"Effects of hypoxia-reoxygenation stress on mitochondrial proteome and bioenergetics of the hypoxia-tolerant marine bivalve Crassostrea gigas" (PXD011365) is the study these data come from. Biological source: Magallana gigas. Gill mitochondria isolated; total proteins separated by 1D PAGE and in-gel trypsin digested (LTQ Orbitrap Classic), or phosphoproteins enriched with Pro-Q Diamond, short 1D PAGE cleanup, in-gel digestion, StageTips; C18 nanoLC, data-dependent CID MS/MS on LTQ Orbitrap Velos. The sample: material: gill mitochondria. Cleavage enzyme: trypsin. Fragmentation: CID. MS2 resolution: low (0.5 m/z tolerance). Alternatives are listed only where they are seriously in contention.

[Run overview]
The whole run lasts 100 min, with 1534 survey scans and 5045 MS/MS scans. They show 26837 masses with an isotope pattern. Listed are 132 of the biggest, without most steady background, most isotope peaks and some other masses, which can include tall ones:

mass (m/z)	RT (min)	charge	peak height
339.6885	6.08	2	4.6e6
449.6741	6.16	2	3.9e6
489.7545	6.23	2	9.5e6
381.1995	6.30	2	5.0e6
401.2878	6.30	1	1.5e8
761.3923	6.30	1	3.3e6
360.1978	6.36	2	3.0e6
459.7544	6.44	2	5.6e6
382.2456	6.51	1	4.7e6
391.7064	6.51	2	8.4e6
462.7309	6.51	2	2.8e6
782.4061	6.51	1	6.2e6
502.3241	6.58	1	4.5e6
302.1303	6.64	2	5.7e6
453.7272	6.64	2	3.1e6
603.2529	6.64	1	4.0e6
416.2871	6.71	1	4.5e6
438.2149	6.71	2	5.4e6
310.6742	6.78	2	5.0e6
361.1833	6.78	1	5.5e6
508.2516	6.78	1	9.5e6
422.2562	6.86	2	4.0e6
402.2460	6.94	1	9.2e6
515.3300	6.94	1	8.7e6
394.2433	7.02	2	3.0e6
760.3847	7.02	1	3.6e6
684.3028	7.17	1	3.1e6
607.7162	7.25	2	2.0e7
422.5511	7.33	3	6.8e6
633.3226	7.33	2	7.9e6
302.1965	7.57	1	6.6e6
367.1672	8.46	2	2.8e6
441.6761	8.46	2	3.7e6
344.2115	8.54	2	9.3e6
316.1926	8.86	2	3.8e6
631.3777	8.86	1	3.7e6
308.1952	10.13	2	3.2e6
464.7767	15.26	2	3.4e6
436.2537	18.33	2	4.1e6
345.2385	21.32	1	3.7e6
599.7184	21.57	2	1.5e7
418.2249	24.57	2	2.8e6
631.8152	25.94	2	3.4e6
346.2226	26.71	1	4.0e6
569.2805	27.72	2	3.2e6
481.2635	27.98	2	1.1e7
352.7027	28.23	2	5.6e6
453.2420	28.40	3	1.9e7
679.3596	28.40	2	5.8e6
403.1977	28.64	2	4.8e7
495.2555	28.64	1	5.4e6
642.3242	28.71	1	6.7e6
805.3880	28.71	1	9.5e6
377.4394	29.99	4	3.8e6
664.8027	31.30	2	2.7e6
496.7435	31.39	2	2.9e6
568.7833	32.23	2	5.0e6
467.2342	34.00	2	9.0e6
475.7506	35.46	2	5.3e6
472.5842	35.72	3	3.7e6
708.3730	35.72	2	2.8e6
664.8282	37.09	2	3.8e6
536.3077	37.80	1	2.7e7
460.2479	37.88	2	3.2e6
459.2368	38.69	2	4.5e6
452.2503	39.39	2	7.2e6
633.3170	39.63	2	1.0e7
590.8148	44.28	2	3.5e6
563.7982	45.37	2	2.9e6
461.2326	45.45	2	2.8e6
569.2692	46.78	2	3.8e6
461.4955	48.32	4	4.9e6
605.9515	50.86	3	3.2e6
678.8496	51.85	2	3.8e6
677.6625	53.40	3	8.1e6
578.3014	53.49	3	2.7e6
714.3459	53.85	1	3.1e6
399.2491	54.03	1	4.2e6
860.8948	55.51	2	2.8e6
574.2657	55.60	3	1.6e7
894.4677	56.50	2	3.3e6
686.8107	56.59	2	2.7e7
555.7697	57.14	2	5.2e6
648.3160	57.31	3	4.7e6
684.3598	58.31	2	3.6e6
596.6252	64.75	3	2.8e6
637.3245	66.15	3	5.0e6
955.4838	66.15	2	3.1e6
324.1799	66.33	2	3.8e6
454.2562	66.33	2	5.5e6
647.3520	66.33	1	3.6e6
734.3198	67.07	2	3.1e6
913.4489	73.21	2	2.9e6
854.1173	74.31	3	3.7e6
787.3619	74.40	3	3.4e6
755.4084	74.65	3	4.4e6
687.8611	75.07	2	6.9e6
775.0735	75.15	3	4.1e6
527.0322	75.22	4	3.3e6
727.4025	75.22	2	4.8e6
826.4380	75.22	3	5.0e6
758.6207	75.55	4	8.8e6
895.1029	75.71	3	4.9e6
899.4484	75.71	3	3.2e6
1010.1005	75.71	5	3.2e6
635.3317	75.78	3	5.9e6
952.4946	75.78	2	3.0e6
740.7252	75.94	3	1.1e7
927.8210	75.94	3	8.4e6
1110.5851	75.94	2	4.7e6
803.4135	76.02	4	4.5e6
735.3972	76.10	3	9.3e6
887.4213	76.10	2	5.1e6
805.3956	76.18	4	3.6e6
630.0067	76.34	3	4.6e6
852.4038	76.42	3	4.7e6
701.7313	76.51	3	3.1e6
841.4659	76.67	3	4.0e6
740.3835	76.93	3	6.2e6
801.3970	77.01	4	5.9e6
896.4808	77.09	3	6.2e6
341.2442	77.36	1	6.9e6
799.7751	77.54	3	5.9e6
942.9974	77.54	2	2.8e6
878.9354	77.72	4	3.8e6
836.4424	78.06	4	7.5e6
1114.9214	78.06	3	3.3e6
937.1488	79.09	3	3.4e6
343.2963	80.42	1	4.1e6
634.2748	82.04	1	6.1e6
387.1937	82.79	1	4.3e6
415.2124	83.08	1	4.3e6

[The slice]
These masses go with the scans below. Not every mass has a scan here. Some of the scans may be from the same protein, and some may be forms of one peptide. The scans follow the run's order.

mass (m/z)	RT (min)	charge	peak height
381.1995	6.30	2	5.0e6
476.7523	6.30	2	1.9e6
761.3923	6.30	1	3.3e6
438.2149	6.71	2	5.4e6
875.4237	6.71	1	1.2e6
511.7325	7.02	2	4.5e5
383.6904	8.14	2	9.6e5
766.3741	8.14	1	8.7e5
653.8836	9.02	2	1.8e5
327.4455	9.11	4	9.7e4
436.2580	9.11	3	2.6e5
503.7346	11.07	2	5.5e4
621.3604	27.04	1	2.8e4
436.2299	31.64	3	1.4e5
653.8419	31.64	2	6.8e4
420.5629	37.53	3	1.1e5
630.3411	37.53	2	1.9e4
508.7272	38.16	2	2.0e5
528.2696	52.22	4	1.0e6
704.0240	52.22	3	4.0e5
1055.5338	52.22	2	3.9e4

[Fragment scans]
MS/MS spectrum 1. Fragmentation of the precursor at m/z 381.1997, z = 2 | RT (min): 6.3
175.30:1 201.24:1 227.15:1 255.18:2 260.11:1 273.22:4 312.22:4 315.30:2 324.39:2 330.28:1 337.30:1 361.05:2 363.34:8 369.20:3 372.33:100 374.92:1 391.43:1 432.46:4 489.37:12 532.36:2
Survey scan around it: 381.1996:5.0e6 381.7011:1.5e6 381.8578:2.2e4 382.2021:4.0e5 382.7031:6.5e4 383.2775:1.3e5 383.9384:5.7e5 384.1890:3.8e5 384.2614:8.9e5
Assigned peaks:
mz,ion
432.46,y4
489.37,y5 +G
324.39,y7^2+ +GT
273.22,b4
312.22,b5-H2O
369.20,b6-H2O
372.33,parent-H2O^2+
Shortlist:
- GGGTGGSIR, 99%
Source protein: ATP synthase F1 subunit epsilon (A0A8W8NUA7, Magallana gigas)

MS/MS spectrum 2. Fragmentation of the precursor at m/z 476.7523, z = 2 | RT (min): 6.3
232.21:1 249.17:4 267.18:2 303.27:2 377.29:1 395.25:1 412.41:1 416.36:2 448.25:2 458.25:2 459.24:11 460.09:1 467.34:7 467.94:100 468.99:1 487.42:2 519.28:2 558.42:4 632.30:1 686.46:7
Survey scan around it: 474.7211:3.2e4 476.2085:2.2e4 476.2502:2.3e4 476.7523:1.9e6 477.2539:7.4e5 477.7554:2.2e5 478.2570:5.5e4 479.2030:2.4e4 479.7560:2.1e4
Assigned peaks:
mz,ion
303.27,y2 +QR
416.36,y3 +I
487.42,y4 +A
558.42,y5 +A
686.46,y6 +Q
267.18,b2 +EH
249.17,b2-H2O
467.94,parent-H2O^2+
Shortlist:
- EHQAAIQR, 99%
Source protein: ATP synthase F1 subunit epsilon (A0A8W8NUA7, Magallana gigas)

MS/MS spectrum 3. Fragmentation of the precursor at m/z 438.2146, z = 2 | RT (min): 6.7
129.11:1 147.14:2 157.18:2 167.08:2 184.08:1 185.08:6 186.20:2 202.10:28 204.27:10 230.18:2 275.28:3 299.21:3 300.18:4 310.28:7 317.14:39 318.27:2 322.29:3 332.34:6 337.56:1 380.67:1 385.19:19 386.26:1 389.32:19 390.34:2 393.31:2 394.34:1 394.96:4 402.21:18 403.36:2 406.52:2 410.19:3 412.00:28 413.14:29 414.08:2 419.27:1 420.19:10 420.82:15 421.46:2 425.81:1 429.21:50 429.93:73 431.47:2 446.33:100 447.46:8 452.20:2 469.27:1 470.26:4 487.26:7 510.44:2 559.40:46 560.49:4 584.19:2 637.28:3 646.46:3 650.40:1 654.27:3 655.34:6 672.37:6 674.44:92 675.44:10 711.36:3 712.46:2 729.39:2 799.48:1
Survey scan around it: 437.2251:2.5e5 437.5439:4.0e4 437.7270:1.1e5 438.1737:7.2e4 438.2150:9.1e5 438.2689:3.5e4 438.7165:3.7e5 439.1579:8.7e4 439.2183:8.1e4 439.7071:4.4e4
Assigned peaks:
mz,ion
147.14,y1 +K
204.27,y2 +G
275.28,y3 +A
332.34,y4 +G
389.32,y5 +G
446.33,y6 +G
559.40,y7 +L
674.44,y8 +D
394.96,y9^2+ +N
202.10,b2 +SN
317.14,b3 +D
487.26,b5 +LG
672.37,b8 +GGA
729.39,b9 +G
185.08,b2-NH3
299.21,b3-H2O
300.18,b3-NH3
413.14,b4-NH3
470.26,b5-NH3
654.27,b8-H2O
655.34,b8-NH3
711.36,b9-H2O
402.21,a4
429.21,parent-H2O^2+
390.34,y5 isotope
414.08,b4-NH3 isotope
447.46,y6 isotope
560.49,y7 isotope
675.44,y8 isotope
Shortlist:
- SNDLGGGAGK, 99%
Source protein: ATP synthase F1 subunit epsilon (A0A8W8NUA7, Magallana gigas)

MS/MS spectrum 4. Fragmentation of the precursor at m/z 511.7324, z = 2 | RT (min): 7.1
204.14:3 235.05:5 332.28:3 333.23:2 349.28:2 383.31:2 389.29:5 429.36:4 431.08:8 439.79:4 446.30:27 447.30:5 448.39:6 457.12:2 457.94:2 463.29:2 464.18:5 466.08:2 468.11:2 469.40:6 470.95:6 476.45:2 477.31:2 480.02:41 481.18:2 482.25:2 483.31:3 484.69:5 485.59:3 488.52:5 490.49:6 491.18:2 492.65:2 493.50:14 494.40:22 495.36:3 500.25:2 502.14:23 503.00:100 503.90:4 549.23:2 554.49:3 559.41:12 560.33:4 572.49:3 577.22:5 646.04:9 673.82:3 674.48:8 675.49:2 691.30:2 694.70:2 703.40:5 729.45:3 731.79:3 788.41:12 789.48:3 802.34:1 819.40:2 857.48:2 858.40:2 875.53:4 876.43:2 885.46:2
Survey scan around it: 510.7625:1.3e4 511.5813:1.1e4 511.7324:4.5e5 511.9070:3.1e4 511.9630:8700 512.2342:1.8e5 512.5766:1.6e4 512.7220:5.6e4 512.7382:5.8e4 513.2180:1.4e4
Against scan 3, this peptide measures about 147.04 Da heavier. Recurring here: that scan's y2, y4, y5, y6, y7 and y8. Moved by the same mass: that scan's b3 to 464.18 (b4 here), b8 to 819.40 (b9 here), b9 to 876.43 (b10 here).
Assigned peaks:
mz,ion
204.14,y2 +GK
332.28,y4 +GA
389.29,y5 +G
446.30,y6 +G
559.41,y7 +L
674.48,y8 +D
788.41,y9 +N
875.53,y10 +S
235.05,b2 +M(+15.99)S
464.18,b4 +ND
577.22,b5 +L
691.30,b7 +GG
819.40,b9 +GA
876.43,b10 +G
503.00,parent-H2O^2+
675.49,y8 isotope
789.48,y9 isotope
Shortlist:
- M(+15.99)SNDLGGGAGK, 99%
Source protein: ATP synthase F1 subunit epsilon (A0A8W8NUA7, Magallana gigas)

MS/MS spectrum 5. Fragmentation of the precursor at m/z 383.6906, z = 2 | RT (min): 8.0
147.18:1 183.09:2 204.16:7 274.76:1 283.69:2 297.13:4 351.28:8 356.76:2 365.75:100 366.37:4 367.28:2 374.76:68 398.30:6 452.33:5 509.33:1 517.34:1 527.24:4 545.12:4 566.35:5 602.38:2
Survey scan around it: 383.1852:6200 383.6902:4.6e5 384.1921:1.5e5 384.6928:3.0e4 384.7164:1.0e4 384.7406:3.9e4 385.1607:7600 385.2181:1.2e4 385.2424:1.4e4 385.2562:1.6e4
Assigned peaks:
mz,ion
147.18,y1 +K
204.16,y2 +G
351.28,y3 +F
452.33,y4 +T
566.35,y6 +GG
283.69,y6^2+
183.09,b2-H2O
297.13,b4-H2O
398.30,b5-H2O
602.38,b7-H2O
374.76,parent-H2O^2+
Shortlist:
- EAGGTFGK, 98%
Source protein: ATP synthase F1 subunit epsilon (A0A8W8NUA7, Magallana gigas)

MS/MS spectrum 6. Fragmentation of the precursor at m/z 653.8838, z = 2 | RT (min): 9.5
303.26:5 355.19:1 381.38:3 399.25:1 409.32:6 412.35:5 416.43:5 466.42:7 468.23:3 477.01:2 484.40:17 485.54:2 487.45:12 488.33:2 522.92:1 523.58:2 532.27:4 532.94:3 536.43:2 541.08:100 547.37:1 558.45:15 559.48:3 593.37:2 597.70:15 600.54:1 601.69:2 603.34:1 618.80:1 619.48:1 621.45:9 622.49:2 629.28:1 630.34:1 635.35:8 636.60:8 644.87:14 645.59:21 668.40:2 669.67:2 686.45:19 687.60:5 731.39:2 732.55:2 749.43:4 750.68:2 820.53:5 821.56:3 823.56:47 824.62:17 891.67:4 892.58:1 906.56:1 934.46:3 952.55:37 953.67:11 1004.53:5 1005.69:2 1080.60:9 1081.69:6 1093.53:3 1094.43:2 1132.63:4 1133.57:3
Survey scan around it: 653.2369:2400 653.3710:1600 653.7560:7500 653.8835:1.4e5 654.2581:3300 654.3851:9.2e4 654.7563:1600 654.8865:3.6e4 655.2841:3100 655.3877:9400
Against scan 2, this peptide measures about 354.26 Da heavier. Recurring here: that scan's y2, y3, y4, y5 and y6. Shifted by that mass: scan 2's b2 to 621.45 (b5 here).
Assigned peaks:
mz,ion
303.26,y2 +QR
416.43,y3 +I
487.45,y4 +A
558.45,y5 +A
686.45,y6 +Q
823.56,y7 +H
412.35,y7^2+
952.55,y8 +E
1080.60,y9 +K
541.08,y9^2+
597.70,y10^2+ +I
484.40,b4
621.45,b5 +H
749.43,b6 +Q
820.53,b7 +A
891.67,b8 +A
1004.53,b9 +I
1132.63,b10 +Q
934.46,y8-H2O
466.42,b4-H2O
644.87,parent-H2O^2+
485.54,b4 isotope
488.33,y4 isotope
559.48,y5 isotope
622.49,b5 isotope
687.60,y6 isotope
821.56,b7 isotope
824.62,y7 isotope
892.58,b8 isotope
953.67,y8 isotope
1005.69,b9 isotope
1081.69,y9 isotope
1133.57,b10 isotope
Shortlist:
- IIKEHQAAIQR, 99%
Source protein: ATP synthase F1 subunit epsilon (A0A8W8NUA7, Magallana gigas)

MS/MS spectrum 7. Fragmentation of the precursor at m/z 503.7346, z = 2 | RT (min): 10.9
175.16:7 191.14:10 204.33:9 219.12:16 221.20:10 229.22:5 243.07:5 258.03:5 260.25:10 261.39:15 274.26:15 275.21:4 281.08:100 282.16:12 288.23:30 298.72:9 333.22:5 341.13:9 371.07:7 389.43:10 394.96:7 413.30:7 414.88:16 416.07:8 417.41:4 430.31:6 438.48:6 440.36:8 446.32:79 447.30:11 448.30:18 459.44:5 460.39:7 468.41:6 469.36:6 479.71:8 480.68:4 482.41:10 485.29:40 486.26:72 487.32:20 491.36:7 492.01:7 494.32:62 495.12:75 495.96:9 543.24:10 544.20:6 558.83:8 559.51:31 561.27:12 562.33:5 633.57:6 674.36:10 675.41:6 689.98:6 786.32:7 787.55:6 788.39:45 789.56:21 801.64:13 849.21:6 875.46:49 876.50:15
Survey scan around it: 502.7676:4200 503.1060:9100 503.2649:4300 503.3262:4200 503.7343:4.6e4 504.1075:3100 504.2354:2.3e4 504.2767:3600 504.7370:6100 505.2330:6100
Compared with scan 4, this peptide measures about 16.00 Da lighter. The peaks in common include scan 4's y2, y6, y7, y8, y9 and y10. Moved by the same mass: scan 4's b2 to 219.12, b4 to 448.30, b5 to 561.27.
Assigned peaks:
mz,ion
204.33,y2 +GK
275.21,y3 +A
446.32,y6 +GGG
559.51,y7 +L
674.36,y8 +D
788.39,y9 +N
875.46,y10 +S
219.12,b2 +MS
333.22,b3 +N
448.30,b4 +D
561.27,b5 +L
430.31,b4-H2O
543.24,b5-H2O
786.32,b9-NH3
191.14,a2
495.12,parent-H2O^2+
447.30,y6 isotope
562.33,b5 isotope
789.56,y9 isotope
876.50,y10 isotope
Shortlist:
- MSNDLGGGAGK, 99%
Source protein: ATP synthase F1 subunit epsilon (A0A8W8NUA7, Magallana gigas)

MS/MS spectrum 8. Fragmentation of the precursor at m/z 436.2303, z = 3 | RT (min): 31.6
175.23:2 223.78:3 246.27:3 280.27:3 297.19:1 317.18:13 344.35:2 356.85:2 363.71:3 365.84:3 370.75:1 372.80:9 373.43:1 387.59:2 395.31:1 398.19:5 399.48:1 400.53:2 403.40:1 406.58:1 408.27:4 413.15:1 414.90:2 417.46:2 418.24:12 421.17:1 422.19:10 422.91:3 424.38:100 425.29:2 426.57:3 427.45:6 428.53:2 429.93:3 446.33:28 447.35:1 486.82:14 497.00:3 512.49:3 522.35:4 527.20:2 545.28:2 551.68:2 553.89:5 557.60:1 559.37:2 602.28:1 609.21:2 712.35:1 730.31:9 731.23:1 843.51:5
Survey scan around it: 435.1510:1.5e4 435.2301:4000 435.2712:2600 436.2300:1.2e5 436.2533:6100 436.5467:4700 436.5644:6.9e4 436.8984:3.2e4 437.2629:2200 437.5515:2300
Assigned peaks:
mz,ion
175.23,y1 +R
246.27,y2 +A
317.18,y3 +A
446.33,y4 +E
559.37,y5 +I
280.27,y5^2+
372.80,y7^2+ +GK
497.00,y9^2+ +TF
553.89,y11^2+ +GG
398.19,b5-H2O
730.31,b8-H2O
843.51,b9-H2O
422.19,b9-H2O^2+
486.82,b10-H2O^2+
447.35,y4 isotope
731.23,b8-H2O isotope
Shortlist:
- EAGGTFGKIEAAR, 99%
Source protein: ATP synthase F1 subunit epsilon (A0A8W8NUA7, Magallana gigas)

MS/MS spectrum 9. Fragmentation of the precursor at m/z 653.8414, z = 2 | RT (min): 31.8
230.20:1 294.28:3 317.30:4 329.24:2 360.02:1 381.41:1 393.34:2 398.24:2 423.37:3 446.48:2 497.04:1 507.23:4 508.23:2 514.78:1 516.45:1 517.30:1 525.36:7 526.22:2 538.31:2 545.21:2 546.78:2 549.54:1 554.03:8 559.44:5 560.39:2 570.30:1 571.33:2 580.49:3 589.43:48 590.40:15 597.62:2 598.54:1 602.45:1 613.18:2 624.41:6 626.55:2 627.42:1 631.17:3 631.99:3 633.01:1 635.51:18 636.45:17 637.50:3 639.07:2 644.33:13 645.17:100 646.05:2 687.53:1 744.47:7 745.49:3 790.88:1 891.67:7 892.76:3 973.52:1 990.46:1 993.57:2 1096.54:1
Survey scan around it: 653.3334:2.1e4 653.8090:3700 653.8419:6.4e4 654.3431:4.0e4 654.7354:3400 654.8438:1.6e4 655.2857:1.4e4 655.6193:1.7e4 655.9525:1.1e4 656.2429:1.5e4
Same neutral mass as scan 8, at another charge and at about the same time. Shared peaks include scan 8's y3, y5 and y11^2+.
Assigned peaks:
mz,ion
317.30,y3 +AAR
559.44,y5 +IE
744.47,y7 +GK
891.67,y8 +F
525.36,y10^2+ +GT
554.03,y11^2+ +G
589.43,y12^2+ +A
580.49,y12-H2O^2+
398.24,b5-H2O
645.17,parent-H2O^2+
560.39,y5 isotope
745.49,y7 isotope
892.76,y8 isotope
Shortlist:
- EAGGTFGKIEAAR, 99%
Source protein: ATP synthase F1 subunit epsilon (A0A8W8NUA7, Magallana gigas)

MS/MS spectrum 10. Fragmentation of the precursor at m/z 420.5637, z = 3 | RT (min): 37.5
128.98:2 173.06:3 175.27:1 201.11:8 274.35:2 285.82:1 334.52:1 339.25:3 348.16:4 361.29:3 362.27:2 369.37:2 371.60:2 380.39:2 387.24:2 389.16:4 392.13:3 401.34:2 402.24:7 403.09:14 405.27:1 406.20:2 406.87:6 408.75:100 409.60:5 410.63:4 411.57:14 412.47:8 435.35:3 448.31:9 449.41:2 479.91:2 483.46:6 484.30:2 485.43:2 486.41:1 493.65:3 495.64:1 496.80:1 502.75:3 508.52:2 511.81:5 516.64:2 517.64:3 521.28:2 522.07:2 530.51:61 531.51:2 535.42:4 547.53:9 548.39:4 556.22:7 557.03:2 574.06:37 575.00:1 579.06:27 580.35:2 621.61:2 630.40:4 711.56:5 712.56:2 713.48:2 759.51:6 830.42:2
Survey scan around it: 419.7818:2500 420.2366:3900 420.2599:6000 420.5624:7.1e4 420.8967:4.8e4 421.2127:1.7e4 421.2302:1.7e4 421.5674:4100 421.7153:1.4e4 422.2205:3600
Assigned peaks:
mz,ion
361.29,y2 +WR
448.31,y3 +S
547.53,y4 +V
759.51,y6 +PD
530.51,y9^2+ +TKA
574.06,y10^2+ +S
201.11,b2 +LS
713.48,b7
483.46,b5-H2O
449.41,y3 isotope
484.30,b5-H2O isotope
548.39,y4 isotope
Shortlist:
- LSTKAPDVSWR, 99%
Source protein: NADH dehydrogenase [ubiquinone] 1 alpha subcomplex subunit 4 (A0A8W8ND54, Magallana gigas)

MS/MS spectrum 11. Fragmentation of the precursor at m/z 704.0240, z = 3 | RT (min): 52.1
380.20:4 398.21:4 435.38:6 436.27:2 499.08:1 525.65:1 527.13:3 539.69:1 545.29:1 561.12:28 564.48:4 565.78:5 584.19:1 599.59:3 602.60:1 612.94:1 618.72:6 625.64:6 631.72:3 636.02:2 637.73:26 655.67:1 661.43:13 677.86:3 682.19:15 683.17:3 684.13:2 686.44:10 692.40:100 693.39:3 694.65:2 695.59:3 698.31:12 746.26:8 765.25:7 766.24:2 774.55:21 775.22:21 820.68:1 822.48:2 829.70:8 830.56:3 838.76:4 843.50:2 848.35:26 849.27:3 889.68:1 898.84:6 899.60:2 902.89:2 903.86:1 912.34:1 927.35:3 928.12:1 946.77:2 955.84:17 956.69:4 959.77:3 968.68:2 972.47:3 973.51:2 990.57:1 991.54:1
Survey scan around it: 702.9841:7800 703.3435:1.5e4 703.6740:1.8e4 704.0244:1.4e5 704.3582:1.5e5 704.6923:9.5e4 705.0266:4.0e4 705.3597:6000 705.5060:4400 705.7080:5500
Relative to scan 8, this peptide measures about 803.38 Da heavier. Moved by the same mass, divided by the ion's charge: that scan's y5^2+ to 682.19 (y11^2+ here), y7^2+ to 774.55 (y13^2+ here), y11^2+ to 955.84 (y17^2+ here).
Assigned peaks:
mz,ion
435.38,y3 +FIR
564.48,y4 +E
822.48,y6 +EE
561.12,y9^2+ +AAR
682.19,y11^2+ +IE
774.55,y13^2+ +GK
848.35,y14^2+ +F
955.84,y17^2+ +GGT
637.73,y17^3+
661.43,y18^3+ +A
398.21,b5-H2O
698.31,parent-H2O^3+
436.27,y3 isotope
Shortlist:
- EAGGTFGKIEAAREEEFIR, 99%
Source protein: ATP synthase F1 subunit epsilon (A0A8W8NUA7, Magallana gigas)

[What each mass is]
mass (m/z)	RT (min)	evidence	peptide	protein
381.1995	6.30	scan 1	GGGTGGSIR	ATP synthase F1 subunit epsilon (A0A8W8NUA7)
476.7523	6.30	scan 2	EHQAAIQR	ATP synthase F1 subunit epsilon (A0A8W8NUA7)
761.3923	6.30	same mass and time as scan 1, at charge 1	GGGTGGSIR	ATP synthase F1 subunit epsilon (A0A8W8NUA7)
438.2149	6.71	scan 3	SNDLGGGAGK	ATP synthase F1 subunit epsilon (A0A8W8NUA7)
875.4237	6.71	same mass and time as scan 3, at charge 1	SNDLGGGAGK	ATP synthase F1 subunit epsilon (A0A8W8NUA7)
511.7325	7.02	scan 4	M(+15.99)SNDLGGGAGK	ATP synthase F1 subunit epsilon (A0A8W8NUA7)
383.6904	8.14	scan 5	EAGGTFGK	ATP synthase F1 subunit epsilon (A0A8W8NUA7)
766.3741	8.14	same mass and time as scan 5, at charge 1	EAGGTFGK	ATP synthase F1 subunit epsilon (A0A8W8NUA7)
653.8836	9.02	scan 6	IIKEHQAAIQR	ATP synthase F1 subunit epsilon (A0A8W8NUA7)
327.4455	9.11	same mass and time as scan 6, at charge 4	IIKEHQAAIQR	ATP synthase F1 subunit epsilon (A0A8W8NUA7)
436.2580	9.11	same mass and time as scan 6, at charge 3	IIKEHQAAIQR	ATP synthase F1 subunit epsilon (A0A8W8NUA7)
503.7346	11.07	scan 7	MSNDLGGGAGK	ATP synthase F1 subunit epsilon (A0A8W8NUA7)
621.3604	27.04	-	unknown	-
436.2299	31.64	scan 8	EAGGTFGKIEAAR	ATP synthase F1 subunit epsilon (A0A8W8NUA7)
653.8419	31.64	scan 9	EAGGTFGKIEAAR	ATP synthase F1 subunit epsilon (A0A8W8NUA7)
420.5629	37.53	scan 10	LSTKAPDVSWR	NADH dehydrogenase [ubiquinone] 1 alpha subcomplex subunit 4 (A0A8W8ND54)
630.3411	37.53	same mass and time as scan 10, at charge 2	LSTKAPDVSWR	NADH dehydrogenase [ubiquinone] 1 alpha subcomplex subunit 4 (A0A8W8ND54)
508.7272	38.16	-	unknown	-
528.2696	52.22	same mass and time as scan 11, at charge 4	EAGGTFGKIEAAREEEFIR	ATP synthase F1 subunit epsilon (A0A8W8NUA7)
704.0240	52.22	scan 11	EAGGTFGKIEAAREEEFIR	ATP synthase F1 subunit epsilon (A0A8W8NUA7)
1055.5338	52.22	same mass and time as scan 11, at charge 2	EAGGTFGKIEAAREEEFIR	ATP synthase F1 subunit epsilon (A0A8W8NUA7)

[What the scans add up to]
- Scans 1, 2, 3, 4, 5, 6, 7, 8, 9 and 11: 8 peptides of ATP synthase F1 subunit epsilon (A0A8W8NUA7, Magallana gigas). These scans cover residues 23-61 and 85-95 of its 110 residues.